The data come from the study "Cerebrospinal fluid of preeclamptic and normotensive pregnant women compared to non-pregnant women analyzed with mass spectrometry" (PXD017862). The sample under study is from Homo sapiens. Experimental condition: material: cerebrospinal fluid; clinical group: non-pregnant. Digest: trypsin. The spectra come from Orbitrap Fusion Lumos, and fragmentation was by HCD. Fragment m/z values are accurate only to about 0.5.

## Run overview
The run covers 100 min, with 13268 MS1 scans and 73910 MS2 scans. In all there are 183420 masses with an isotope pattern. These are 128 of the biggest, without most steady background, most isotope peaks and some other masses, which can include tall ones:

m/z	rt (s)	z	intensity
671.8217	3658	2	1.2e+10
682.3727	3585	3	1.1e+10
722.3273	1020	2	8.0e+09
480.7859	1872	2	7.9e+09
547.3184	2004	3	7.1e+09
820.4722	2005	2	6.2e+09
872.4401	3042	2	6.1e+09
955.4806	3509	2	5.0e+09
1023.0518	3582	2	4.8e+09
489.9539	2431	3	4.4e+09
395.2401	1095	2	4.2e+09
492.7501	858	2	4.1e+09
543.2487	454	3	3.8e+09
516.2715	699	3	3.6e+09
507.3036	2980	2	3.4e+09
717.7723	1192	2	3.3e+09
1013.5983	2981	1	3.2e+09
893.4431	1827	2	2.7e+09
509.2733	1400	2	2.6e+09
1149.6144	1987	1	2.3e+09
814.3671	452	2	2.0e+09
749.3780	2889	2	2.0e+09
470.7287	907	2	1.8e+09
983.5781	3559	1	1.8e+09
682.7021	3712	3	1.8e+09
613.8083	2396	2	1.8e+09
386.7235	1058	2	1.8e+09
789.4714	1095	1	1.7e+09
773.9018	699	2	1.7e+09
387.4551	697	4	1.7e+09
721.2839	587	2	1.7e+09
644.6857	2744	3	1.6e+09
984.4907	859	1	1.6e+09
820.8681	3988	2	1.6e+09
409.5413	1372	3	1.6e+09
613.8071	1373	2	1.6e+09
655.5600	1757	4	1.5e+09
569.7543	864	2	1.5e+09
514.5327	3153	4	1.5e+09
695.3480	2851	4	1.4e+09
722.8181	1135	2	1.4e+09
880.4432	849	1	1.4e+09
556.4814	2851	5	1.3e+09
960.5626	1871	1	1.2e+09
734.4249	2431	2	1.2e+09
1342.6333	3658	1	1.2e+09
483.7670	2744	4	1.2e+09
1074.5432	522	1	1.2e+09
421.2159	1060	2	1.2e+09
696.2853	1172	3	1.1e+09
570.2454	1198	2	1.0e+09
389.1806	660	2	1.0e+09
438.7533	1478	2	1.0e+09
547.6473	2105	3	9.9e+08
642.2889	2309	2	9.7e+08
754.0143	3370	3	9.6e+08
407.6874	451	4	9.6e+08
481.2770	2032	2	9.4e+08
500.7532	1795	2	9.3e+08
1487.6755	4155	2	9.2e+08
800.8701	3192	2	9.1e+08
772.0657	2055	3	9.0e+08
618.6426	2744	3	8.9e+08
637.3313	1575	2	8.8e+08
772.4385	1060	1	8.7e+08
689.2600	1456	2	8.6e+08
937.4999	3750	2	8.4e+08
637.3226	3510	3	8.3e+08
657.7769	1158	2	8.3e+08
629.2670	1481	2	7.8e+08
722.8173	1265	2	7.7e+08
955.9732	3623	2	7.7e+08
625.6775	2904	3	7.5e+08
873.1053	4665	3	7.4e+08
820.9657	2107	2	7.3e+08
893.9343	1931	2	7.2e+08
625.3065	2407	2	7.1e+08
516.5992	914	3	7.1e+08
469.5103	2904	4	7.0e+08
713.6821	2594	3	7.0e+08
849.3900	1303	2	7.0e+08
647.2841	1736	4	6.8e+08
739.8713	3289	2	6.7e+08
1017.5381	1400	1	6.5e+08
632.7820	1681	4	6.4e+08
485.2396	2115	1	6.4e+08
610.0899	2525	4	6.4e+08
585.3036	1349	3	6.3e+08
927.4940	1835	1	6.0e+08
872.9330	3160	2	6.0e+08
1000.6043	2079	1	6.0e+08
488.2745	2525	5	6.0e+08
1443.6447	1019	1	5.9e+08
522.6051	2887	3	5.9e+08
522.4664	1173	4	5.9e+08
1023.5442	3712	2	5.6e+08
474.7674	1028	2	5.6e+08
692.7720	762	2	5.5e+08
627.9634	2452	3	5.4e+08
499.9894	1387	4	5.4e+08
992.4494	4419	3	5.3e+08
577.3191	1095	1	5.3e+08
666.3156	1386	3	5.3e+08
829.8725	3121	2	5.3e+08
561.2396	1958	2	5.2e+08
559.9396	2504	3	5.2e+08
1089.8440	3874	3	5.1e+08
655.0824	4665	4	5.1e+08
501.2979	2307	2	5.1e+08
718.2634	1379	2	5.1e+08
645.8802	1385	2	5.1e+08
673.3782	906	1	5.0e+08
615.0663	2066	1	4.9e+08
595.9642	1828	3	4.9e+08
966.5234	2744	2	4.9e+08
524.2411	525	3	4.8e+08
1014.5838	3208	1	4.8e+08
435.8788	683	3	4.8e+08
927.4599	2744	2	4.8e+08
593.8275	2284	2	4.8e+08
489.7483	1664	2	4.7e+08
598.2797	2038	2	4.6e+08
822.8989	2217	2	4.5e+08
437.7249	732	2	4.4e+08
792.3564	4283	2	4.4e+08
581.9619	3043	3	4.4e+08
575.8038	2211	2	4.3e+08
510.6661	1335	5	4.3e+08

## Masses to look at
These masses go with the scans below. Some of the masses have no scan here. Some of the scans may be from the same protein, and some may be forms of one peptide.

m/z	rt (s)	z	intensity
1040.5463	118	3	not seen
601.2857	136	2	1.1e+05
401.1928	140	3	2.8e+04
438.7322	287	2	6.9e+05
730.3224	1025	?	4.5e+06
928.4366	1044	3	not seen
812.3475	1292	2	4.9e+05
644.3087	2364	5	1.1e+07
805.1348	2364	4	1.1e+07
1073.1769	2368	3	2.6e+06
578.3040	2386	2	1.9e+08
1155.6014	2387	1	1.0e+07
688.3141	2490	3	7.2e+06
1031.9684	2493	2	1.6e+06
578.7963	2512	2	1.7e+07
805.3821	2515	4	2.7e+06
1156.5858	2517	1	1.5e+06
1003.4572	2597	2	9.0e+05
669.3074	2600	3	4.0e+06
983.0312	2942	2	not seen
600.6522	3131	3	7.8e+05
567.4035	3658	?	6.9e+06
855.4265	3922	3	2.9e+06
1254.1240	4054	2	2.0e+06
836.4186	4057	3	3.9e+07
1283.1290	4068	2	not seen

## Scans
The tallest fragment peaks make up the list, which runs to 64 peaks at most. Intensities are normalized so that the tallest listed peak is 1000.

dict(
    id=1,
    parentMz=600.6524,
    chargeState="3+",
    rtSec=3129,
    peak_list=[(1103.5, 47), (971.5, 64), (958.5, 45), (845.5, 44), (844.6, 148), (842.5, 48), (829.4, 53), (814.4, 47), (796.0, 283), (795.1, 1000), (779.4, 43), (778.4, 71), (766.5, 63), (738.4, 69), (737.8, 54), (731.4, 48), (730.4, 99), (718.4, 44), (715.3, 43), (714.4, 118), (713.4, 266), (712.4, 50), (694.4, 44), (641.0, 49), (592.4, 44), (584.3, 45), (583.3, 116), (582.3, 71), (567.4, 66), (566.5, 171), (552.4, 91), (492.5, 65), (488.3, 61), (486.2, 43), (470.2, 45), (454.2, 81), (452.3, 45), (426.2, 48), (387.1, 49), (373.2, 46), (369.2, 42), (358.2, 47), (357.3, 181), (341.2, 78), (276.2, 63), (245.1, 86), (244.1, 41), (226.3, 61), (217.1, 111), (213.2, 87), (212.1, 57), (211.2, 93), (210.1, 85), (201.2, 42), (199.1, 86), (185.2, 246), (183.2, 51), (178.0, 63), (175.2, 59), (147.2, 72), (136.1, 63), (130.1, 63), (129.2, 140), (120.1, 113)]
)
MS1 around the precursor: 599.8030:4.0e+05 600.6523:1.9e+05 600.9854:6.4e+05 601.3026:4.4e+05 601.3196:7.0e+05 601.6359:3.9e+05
Peak annotations:
y1: 147.2
y2: 244.1
y4: 488.3
b11: 958.5
b16++: 778.4
y1-H2O: 129.2
y4-H2O: 470.2
a4 or y4++: 245.1
b13-H2O++ or y10-H2O++: 583.3
Interpretation: GGTGQTGGLTQPKKDEPK isolated at M+1 - 0.60
Source protein: Growth/differentiation factor 5 (GDF5, P43026), if the peptide is right

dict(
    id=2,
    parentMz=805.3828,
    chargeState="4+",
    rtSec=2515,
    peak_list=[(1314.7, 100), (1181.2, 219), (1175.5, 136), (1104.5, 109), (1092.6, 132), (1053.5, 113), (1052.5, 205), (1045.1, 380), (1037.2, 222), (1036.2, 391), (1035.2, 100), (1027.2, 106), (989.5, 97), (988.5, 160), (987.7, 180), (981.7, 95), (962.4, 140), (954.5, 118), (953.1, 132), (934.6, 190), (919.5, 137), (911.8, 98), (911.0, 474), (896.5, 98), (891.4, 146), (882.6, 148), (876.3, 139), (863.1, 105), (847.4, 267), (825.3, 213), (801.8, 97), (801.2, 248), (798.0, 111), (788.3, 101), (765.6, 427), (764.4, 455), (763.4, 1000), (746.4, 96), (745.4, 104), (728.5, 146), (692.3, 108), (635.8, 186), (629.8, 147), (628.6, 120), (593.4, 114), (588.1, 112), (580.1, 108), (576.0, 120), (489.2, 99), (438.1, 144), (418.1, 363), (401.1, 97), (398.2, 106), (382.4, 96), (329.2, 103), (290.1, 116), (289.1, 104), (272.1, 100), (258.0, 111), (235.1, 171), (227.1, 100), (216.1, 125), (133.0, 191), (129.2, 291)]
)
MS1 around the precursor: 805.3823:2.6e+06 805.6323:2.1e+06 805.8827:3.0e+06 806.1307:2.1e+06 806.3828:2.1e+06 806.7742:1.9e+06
Peak annotations:
y7: 763.4
y7++: 382.4
y8: 891.4
y17++: 987.7
y18++: 1036.2
y21+++: 825.3
y24+++: 911.0
b2: 258.0
b4: 489.2
b15++: 847.4
b18++: 1035.2
y7-H2O: 745.4
a1: 133.0
y4 or b3: 418.1
b5 or y10++: 576.0
y25+++ or b24+++: 934.6
precursor-H2O++++: 801.2
y7 isotope: 764.4
Interpretation: C[Carbamidomethyl]PC[Carbamidomethyl]ASGLLC[Carbamidomethyl]Q[Deamidated]PHSHSLVYVC[Carbamidomethyl]KPTFVGSR - 0.65; alternatively C[Carbamidomethyl]PC[Carbamidomethyl]ASGLLC[Carbamidomethyl]QPHSHSLVYVC[Carbamidomethyl]KPTFVGSR[Deamidated] - 0.10
Positional isomers that this scan does not fully resolve.
Source protein: Dickkopf-related protein 3 (DKK3, Q9UBP4), if the peptide is right

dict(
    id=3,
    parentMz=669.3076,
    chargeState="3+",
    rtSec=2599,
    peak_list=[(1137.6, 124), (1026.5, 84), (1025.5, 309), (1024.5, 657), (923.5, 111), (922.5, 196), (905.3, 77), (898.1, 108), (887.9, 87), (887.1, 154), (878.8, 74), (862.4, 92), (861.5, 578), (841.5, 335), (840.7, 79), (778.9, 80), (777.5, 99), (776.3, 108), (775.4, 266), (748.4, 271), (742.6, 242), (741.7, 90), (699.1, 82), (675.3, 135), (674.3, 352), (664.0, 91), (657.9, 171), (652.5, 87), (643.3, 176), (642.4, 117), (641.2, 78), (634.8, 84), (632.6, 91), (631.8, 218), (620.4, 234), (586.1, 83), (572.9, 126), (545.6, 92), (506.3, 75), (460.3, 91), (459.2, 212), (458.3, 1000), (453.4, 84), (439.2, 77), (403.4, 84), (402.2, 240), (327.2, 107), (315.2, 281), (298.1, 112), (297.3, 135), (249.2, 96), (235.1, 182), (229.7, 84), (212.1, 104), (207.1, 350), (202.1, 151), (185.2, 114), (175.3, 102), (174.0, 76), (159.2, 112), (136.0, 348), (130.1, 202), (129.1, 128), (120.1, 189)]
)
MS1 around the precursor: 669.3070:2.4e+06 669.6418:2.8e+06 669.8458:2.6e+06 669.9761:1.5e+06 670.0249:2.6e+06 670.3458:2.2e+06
Peak annotations:
y4: 458.3
y4++: 229.7
y6: 674.3
y7: 775.4
y8: 922.5
y15++: 840.7
y16++: 898.1
b2: 212.1
b3: 327.2
b6: 641.2
y8-NH3: 905.3
b12-H2O++: 657.9
imm F: 120.1
imm W: 159.2
y4 isotope: 459.2
y6 isotope: 675.3
y7 isotope: 776.3
y8 isotope: 923.5
Interpretation: NPDADKGPWCFTTDPSVR - 0.99
Source protein: Plasminogen (PLG, P00747)

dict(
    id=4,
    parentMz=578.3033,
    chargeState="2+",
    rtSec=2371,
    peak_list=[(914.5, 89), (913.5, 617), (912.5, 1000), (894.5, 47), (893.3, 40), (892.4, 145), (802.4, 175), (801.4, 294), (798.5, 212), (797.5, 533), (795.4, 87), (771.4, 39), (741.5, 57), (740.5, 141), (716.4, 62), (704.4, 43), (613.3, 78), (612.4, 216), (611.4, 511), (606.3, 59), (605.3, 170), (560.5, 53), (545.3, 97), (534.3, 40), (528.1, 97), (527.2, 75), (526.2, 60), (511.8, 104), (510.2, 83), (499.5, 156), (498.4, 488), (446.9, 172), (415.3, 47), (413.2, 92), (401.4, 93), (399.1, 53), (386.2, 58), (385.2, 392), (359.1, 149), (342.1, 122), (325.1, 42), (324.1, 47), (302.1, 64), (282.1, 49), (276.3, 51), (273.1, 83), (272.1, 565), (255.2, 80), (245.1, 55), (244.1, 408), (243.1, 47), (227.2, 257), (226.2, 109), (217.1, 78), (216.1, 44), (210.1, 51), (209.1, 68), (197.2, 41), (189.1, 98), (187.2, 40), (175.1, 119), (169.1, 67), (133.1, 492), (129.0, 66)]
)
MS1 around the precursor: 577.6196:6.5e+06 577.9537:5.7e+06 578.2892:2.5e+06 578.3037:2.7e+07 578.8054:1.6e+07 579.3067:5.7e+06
Peak annotations:
y1: 175.1
y2: 272.1
y3: 385.2
y4: 498.4
y5: 611.4
y6: 740.5
y7: 797.5
y8: 912.5
b2: 244.1
b3: 359.1
b5: 545.3
b7: 771.4
y2-NH3: 255.2
y8-H2O: 894.5
y9-H2O++: 511.8
b2-H2O: 226.2
b2-NH3: 227.2
b3-NH3: 342.1
b4-NH3: 399.1
b5-H2O: 527.2
b5-NH3: 528.1
a2: 216.1
y3 isotope: 386.2
y4 isotope: 499.5
y5 isotope: 612.4
y6 isotope: 741.5
y7 isotope: 798.5
y8 isotope: 913.5
Interpretation: DQDGEILLPR - 0.99
Source protein: Dickkopf-related protein 3 (DKK3, Q9UBP4)

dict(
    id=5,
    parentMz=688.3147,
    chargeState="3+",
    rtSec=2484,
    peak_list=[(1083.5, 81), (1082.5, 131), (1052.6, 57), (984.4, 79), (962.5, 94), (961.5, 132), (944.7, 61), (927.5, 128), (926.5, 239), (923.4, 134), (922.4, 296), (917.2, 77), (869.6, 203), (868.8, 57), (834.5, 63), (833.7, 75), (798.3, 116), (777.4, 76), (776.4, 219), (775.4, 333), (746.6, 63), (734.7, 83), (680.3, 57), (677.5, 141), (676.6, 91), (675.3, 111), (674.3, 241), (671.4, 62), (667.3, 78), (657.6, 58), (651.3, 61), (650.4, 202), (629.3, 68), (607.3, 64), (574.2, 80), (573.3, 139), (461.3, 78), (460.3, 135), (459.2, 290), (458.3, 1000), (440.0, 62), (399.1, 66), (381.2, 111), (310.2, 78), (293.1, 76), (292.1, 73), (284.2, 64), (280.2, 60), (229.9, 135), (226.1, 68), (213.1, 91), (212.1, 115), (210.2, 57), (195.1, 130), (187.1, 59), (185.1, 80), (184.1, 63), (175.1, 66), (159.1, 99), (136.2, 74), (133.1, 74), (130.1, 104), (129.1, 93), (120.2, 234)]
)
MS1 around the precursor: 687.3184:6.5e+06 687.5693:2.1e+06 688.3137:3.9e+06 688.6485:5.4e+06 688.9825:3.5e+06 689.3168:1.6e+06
Relative to scan 3, the neutral mass is about 57.02 Da heavier. The peaks in common include that scan's b2, y4, y4++, y6, y7 and y8. Moved by the same mass, divided by the ion's charge: that scan's y16++ to 926.5.
Peak annotations:
y1: 175.1
y4: 458.3
y4++: 229.9
y5: 573.3
y6: 674.3
y7: 775.4
y8: 922.4
y9: 1082.5
y16++: 926.5
y17+++: 650.4
b2: 212.1
b2-NH3: 195.1
b4-NH3: 381.2
b7-H2O: 680.3
a2: 184.1
imm F: 120.2
imm W: 159.1
y4 isotope: 459.2
y6 isotope: 675.3
y8 isotope: 923.4
y9 isotope: 1083.5
Interpretation: NPDADKGPWC[Carbamidomethyl]FTTDPSVR - 0.99
Source protein: Plasminogen (PLG, P00747)

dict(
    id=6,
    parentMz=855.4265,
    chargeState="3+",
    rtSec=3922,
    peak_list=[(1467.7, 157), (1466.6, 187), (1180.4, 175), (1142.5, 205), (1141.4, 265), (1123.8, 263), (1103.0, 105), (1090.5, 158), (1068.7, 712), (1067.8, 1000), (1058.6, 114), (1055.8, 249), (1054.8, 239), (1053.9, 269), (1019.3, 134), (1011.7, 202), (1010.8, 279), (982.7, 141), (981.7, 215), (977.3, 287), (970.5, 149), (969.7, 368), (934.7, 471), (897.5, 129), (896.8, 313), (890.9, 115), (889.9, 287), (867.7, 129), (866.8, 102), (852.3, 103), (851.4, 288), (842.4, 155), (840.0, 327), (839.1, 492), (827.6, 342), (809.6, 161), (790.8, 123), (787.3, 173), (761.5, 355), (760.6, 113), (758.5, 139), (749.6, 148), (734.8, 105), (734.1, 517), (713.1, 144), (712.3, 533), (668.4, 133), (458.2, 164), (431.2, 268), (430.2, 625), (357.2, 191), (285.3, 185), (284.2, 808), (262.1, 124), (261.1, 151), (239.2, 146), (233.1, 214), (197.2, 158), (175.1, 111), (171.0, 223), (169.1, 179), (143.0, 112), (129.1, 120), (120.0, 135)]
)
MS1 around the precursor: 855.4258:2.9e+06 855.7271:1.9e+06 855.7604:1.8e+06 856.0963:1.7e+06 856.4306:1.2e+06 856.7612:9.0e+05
Peak annotations:
y1: 175.1
y2: 262.1
y4: 430.2
y7: 842.4
y10: 1141.4
y13: 1466.6
y13++: 734.1
y14++: 790.8
y15++: 839.1
y16++: 889.9
y17++: 969.7
y18++: 1019.3
y20+++: 761.5
b2: 171.0
b3: 284.2
b7: 787.3
b13++: 712.3
y19-H2O++: 1058.6
a2 or b3++: 143.0
y19++ or b19++: 1067.8
imm F: 120.0
y10 isotope: 1142.5
y13 isotope: 1467.7
Interpretation: GLLFPVC[Carbamidomethyl]TPLPVEGELC[Carbamidomethyl]HDPASR - 0.99
Source protein: Dickkopf-related protein 3 (DKK3, Q9UBP4)

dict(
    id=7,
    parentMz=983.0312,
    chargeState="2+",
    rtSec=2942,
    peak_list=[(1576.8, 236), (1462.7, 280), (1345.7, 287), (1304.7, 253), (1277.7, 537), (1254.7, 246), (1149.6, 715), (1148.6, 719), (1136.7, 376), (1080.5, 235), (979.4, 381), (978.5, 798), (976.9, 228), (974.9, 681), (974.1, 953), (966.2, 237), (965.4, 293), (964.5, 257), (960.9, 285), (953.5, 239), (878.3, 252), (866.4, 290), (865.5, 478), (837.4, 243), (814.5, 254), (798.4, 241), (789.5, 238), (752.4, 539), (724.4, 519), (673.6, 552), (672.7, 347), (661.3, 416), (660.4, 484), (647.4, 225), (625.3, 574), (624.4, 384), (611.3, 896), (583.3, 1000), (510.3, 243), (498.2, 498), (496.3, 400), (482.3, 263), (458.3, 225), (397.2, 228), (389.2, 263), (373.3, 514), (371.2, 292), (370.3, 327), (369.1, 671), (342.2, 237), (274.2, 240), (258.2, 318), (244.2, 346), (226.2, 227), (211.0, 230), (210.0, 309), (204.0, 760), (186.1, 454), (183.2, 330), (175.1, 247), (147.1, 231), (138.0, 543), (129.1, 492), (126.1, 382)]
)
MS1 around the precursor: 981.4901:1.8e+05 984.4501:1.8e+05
Peak annotations: no ion series assigned
Interpretation: unknown

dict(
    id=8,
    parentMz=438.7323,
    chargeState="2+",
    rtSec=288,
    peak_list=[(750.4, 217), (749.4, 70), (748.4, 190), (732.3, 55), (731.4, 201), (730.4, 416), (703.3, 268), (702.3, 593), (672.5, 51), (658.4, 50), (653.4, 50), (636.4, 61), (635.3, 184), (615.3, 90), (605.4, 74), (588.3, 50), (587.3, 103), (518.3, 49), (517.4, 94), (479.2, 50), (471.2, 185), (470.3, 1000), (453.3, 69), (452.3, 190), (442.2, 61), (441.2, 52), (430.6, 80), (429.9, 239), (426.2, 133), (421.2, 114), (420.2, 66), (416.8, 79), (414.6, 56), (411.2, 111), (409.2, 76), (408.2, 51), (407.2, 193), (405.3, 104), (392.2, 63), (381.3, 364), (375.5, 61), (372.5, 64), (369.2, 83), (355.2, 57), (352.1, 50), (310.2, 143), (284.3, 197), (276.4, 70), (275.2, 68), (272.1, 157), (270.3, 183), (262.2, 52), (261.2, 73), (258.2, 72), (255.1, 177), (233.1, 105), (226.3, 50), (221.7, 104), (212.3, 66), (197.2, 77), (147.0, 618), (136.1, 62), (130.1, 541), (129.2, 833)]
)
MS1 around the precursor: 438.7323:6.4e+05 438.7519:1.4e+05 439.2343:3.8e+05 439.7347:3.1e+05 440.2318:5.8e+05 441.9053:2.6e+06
Peak annotations:
y1: 147.0
y2: 310.2
y3: 407.2
y5: 605.4
y6++: 381.3
b2: 272.1
b3: 369.2
b4: 470.3
b5++: 284.3
b6: 730.4
y1-H2O: 129.2
y5-H2O: 587.3
b2-NH3: 255.1
b3-NH3: 352.1
b4-H2O: 452.3
a4: 442.2
precursor-H2O++: 429.9
imm Y: 136.1
y3 isotope: 408.2
b4 isotope: 471.2
b6 isotope: 731.4
Interpretation: DRPTPYK - 0.99
Source protein: Out at first protein homolog (OAF, Q86UD1)

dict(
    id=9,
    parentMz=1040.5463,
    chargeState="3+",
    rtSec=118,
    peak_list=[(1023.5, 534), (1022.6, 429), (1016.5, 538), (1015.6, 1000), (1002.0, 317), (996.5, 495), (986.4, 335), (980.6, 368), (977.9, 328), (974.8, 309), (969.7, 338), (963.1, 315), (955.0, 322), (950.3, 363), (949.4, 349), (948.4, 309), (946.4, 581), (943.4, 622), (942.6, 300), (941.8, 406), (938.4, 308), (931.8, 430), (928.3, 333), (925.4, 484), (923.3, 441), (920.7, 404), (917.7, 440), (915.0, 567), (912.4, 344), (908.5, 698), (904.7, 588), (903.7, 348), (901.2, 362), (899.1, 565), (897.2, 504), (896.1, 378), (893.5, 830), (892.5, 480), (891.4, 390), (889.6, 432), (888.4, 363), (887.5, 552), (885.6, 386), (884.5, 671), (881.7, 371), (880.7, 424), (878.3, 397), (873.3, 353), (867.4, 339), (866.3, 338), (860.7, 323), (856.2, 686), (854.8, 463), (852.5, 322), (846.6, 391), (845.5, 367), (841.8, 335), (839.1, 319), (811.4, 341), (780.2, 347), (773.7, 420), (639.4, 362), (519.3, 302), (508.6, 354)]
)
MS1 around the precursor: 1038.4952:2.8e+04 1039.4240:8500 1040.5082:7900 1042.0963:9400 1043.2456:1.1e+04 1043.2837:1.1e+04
Peak annotations: no ion series assigned
Interpretation: none found

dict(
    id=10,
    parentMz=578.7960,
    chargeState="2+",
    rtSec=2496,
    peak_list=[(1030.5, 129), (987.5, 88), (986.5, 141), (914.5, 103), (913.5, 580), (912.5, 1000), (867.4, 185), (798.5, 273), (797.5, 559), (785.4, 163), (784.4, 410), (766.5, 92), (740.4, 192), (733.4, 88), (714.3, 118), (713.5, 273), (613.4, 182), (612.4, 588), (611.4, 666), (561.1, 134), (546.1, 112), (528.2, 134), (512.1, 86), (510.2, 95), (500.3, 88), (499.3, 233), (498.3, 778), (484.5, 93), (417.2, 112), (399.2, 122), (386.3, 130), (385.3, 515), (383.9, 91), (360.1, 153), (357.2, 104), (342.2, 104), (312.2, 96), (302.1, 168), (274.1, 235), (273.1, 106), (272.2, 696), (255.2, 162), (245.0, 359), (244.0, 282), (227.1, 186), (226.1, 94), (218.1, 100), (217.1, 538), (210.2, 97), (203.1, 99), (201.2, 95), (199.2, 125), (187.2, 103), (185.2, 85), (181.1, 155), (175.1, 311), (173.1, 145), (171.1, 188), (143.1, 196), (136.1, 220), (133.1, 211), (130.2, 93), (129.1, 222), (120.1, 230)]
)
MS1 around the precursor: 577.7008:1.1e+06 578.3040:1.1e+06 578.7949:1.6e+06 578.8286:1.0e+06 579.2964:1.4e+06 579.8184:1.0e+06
Compared with scan 4, this peptide measures about 0.99 Da heavier. Recurring here: that scan's y1, y2, y3, y4, y5, y6, y7 and y8.
Peak annotations:
y1: 175.1
y2: 272.2
y3: 385.3
y4: 498.3
y5: 611.4
y6: 740.4
y7: 797.5
y8: 912.5
b2: 245.0
b3: 360.1
b4: 417.2
b5: 546.1
b2-H2O: 227.1
b3-H2O: 342.2
b5-H2O: 528.2
b8-H2O: 867.4
a2: 217.1
b4-H2O or y7++: 399.2
y3 isotope: 386.3
y4 isotope: 499.3
y7 isotope: 798.5
y8 isotope: 913.5
Interpretation: DQ[Deamidated]DGEILLPR - 0.90
Source protein: Dickkopf-related protein 3 (DKK3, Q9UBP4)

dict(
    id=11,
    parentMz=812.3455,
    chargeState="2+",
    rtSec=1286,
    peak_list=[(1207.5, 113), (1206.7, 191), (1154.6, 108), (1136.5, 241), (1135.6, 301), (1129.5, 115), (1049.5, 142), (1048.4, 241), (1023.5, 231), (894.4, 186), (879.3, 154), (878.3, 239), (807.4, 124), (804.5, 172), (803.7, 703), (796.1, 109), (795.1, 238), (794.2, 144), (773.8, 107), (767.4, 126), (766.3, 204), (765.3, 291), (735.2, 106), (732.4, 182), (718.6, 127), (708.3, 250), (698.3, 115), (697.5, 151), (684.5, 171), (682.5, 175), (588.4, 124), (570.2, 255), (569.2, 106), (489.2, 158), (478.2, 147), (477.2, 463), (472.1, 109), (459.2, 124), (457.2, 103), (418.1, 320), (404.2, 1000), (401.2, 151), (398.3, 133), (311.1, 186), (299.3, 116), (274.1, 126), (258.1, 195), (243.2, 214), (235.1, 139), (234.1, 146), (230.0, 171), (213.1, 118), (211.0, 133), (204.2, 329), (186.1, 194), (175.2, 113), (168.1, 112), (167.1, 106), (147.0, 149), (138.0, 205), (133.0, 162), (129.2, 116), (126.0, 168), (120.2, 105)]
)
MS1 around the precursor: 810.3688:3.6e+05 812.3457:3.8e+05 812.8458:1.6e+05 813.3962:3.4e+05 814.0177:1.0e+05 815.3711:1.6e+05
Peak annotations:
y2: 243.2
y4: 477.2
y6: 765.3
y7: 878.3
y9: 1048.4
y10: 1135.6
y11: 1206.7
y13++: 732.4
b2: 258.1
b3: 418.1
b4: 489.2
y1-H2O: 138.0
y4-H2O: 459.2
b10-H2O: 1129.5
a1: 133.0
a2: 230.0
precursor-H2O++: 803.7
y4 isotope: 478.2
y7 isotope: 879.3
y9 isotope: 1049.5
y10 isotope: 1136.5
y11 isotope: 1207.5
Interpretation: C[Carbamidomethyl]PC[Carbamidomethyl]ASGLLC[Carbamidomethyl]QPHSH - 0.99
Source protein: Dickkopf-related protein 3 (DKK3, Q9UBP4)

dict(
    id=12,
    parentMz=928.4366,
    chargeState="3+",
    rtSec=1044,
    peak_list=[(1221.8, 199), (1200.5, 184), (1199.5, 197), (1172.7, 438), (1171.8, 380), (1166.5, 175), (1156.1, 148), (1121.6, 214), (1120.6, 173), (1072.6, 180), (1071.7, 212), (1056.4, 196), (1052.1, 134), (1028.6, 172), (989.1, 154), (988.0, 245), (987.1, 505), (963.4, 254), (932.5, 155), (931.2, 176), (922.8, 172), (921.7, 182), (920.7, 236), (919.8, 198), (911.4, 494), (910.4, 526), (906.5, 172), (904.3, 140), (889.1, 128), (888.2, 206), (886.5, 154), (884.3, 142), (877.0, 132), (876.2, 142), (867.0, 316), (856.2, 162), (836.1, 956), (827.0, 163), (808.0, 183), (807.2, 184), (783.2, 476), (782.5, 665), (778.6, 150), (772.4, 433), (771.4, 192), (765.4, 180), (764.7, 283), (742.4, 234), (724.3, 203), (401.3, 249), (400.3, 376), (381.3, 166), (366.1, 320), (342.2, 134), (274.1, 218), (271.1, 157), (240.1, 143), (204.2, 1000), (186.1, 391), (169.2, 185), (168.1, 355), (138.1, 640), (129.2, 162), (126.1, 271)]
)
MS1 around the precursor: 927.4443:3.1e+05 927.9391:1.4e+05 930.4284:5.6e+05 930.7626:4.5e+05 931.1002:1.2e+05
Peak annotations:
y6++: 381.3
y15++: 931.2
y18++: 1071.7
y20++: 1171.8
b3: 271.1
b4: 342.2
Interpretation: GNVAVTVSGHTC[Carbamidomethyl]QHWSAQTPHTHNR isolated at M+1 - 0.20; alternatively GNVAVTVSGHTC[Carbamidomethyl]QHWSAQ[Deamidated]TPHTHNR - 0.10; alternatively GNVAVTVSGHTC[Carbamidomethyl]Q[Deamidated]HWSAQTPHTHNR - 0.10
Source protein: Plasminogen (PLG, P00747), if the peptide is right

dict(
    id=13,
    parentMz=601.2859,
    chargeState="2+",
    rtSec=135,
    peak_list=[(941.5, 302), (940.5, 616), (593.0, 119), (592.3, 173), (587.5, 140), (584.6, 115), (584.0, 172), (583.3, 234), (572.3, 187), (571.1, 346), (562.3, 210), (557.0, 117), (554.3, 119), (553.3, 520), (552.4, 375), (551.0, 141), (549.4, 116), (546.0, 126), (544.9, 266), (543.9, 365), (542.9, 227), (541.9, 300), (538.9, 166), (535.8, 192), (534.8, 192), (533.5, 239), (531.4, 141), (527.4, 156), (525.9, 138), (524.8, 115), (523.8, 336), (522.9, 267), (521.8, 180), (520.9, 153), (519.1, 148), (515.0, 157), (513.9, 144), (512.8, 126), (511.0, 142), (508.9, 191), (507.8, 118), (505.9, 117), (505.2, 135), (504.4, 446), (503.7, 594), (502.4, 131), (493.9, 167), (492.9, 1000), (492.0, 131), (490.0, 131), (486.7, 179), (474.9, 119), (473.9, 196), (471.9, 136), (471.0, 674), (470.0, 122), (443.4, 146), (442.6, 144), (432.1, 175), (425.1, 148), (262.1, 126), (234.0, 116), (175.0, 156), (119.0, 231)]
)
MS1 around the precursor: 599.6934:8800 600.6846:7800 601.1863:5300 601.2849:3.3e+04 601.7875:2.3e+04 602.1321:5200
Peak annotations:
y1: 175.0
y3: 425.1
y4: 562.3
y8: 940.5
y8++: 471.0
y9++: 551.0
b2: 262.1
a2: 234.0
precursor-H2O++: 592.3
y8 isotope: 941.5
Interpretation: TC[Carbamidomethyl]PSGHHLHR - 0.98
Source protein: Latent-transforming growth factor beta-binding protein 4 (LTBP4, Q8N2S1)

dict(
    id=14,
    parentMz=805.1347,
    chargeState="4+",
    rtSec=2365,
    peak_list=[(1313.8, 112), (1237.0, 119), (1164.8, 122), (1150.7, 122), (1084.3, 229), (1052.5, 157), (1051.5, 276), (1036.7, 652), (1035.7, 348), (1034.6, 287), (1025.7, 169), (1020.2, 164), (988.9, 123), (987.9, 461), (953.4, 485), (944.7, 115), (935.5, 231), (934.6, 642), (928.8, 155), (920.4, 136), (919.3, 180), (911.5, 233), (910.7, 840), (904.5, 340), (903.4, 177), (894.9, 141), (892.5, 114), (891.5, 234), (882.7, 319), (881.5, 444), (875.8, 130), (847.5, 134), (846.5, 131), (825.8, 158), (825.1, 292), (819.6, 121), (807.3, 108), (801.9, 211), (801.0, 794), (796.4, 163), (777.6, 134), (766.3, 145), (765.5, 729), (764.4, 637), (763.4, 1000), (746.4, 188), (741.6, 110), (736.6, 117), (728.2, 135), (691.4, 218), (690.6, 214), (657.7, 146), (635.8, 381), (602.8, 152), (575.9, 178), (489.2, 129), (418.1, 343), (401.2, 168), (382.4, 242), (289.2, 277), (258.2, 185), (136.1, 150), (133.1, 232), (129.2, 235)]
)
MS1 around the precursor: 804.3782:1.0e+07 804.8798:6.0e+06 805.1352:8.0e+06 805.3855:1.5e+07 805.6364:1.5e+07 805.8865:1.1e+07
Against scan 11, this peptide measures about 1593.83 Da heavier. Shared peaks include that scan's b2, b3 and b4.
Peak annotations:
y7: 763.4
y7++: 382.4
y8: 891.5
y9: 1051.5
y10: 1150.7
y10++: 575.9
y11: 1313.8
y14++: 807.3
y16++: 919.3
y18++: 1035.7
y21++: 1237.0
y23+++: 881.5
y24+++: 910.7
b2: 258.2
b3: 418.1
b4: 489.2
b12++: 691.4
b16++: 903.4
b16+++: 602.8
b17++: 953.4
b17+++: 635.8
b18++: 1034.6
b19++: 1084.3
y4-NH3: 401.2
a1: 133.1
b16-NH3++ or b16-H2O++: 894.9
y17++ or y26+++: 987.9
imm Y: 136.1
y7 isotope: 764.4
y8 isotope: 892.5
y9 isotope: 1052.5
Interpretation: C[Carbamidomethyl]PC[Carbamidomethyl]ASGLLC[Carbamidomethyl]QPHSHSLVYVC[Carbamidomethyl]KPTFVGSR - 0.99
Source protein: Dickkopf-related protein 3 (DKK3, Q9UBP4)

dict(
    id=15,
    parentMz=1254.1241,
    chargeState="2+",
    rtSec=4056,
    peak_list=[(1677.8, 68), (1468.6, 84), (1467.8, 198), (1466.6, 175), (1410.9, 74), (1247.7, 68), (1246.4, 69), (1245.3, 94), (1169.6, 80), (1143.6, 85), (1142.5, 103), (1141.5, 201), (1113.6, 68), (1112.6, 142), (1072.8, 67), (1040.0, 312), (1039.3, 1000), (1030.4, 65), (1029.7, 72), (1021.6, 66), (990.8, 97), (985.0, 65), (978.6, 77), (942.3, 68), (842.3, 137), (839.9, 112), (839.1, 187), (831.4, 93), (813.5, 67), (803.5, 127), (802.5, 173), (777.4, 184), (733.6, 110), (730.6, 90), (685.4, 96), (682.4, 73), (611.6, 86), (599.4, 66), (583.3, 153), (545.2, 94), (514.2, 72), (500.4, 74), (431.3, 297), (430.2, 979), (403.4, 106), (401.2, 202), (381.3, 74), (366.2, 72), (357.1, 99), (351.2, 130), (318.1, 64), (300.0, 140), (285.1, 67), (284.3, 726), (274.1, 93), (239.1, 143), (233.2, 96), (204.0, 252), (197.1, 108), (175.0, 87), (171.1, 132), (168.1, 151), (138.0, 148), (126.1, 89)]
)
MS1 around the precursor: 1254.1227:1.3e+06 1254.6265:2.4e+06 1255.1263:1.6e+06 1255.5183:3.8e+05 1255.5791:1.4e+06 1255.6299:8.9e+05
Relative to scan 6, the neutral mass is about 57.02 Da lighter. Recurring here: that scan's y1, y4, y7, y10, y13 and y15++. Moved by the same mass: that scan's b7 to 730.6 (b6 here).
Peak annotations:
y1: 175.0
y4: 430.2
y5: 545.2
y6: 682.4
y7: 842.3
y10: 1141.5
y12++: 685.4
y13: 1466.6
y15++: 839.1
b6: 730.6
b7: 831.4
b18++: 1039.3
b7-H2O: 813.5
precursor-H2O++: 1245.3
y4 isotope: 431.3
y10 isotope: 1142.5
y13 isotope: 1467.8
Interpretation: LLFPVC[Carbamidomethyl]TPLPVEGELC[Carbamidomethyl]HDPASR - 0.90
Source protein: Dickkopf-related protein 3 (DKK3, Q9UBP4)

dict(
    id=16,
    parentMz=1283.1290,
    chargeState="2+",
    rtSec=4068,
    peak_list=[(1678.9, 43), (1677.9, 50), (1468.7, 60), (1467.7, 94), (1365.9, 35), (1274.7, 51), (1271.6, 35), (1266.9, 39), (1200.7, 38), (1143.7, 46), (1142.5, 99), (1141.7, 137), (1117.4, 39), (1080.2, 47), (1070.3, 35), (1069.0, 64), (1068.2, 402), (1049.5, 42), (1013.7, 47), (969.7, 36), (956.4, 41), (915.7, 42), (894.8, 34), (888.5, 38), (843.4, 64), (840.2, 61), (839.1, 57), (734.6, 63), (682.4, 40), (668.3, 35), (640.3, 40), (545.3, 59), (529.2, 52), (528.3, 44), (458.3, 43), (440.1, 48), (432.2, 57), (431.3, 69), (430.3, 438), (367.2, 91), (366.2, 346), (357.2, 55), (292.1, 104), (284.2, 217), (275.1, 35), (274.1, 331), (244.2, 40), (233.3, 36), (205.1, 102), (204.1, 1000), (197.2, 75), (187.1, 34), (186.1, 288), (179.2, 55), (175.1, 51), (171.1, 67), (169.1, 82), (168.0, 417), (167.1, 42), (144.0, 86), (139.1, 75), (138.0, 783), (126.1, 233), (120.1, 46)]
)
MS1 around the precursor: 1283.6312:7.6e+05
Peak annotations: no ion series assigned
Interpretation: unknown

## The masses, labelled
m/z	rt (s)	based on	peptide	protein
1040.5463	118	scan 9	unlabelled	-
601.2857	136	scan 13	TC[Carbamidomethyl]PSGHHLHR	LTBP4
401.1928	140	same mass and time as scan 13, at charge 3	TC[Carbamidomethyl]PSGHHLHR	LTBP4
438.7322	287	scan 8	DRPTPYK	OAF
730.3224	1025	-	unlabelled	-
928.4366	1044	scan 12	GNVAVTVSGHTC[Carbamidomethyl]QHWSAQTPHTHNR isolated at M+1 (only a guess)	PLG, if the peptide is right
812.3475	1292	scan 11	C[Carbamidomethyl]PC[Carbamidomethyl]ASGLLC[Carbamidomethyl]QPHSH	DKK3
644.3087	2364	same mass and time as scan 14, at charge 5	C[Carbamidomethyl]PC[Carbamidomethyl]ASGLLC[Carbamidomethyl]QPHSHSLVYVC[Carbamidomethyl]KPTFVGSR	DKK3
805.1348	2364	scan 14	C[Carbamidomethyl]PC[Carbamidomethyl]ASGLLC[Carbamidomethyl]QPHSHSLVYVC[Carbamidomethyl]KPTFVGSR	DKK3
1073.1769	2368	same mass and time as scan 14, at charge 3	C[Carbamidomethyl]PC[Carbamidomethyl]ASGLLC[Carbamidomethyl]QPHSHSLVYVC[Carbamidomethyl]KPTFVGSR	DKK3
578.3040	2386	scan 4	DQDGEILLPR	DKK3
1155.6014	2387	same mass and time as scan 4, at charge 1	DQDGEILLPR	DKK3
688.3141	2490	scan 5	NPDADKGPWC[Carbamidomethyl]FTTDPSVR	PLG
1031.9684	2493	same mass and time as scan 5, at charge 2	NPDADKGPWC[Carbamidomethyl]FTTDPSVR	PLG
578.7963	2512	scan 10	DQ[Deamidated]DGEILLPR	DKK3
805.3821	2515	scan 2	C[Carbamidomethyl]PC[Carbamidomethyl]ASGLLC[Carbamidomethyl]Q[Deamidated]PHSHSLVYVC[Carbamidomethyl]KPTFVGSR (uncertain)	DKK3, if the peptide is right
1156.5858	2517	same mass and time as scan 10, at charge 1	DQ[Deamidated]DGEILLPR	DKK3
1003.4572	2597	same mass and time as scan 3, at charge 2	NPDADKGPWCFTTDPSVR	PLG
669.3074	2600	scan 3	NPDADKGPWCFTTDPSVR	PLG
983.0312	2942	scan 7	unlabelled	-
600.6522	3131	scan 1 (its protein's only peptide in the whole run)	GGTGQTGGLTQPKKDEPK isolated at M+1 (uncertain)	GDF5, if the peptide is right (rests on one peptide)
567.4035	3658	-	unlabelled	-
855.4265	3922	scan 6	GLLFPVC[Carbamidomethyl]TPLPVEGELC[Carbamidomethyl]HDPASR	DKK3
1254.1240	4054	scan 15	LLFPVC[Carbamidomethyl]TPLPVEGELC[Carbamidomethyl]HDPASR	DKK3
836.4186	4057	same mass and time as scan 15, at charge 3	LLFPVC[Carbamidomethyl]TPLPVEGELC[Carbamidomethyl]HDPASR	DKK3
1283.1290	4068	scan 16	unlabelled	-

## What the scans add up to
- Scans 4, 6, 10, 11, 14 and 15: 5 peptides of Dickkopf-related protein 3 (DKK3, Q9UBP4). These scans cover residues 225-247 and 265-302 of its 350 residues. Scan 2 may belong here too.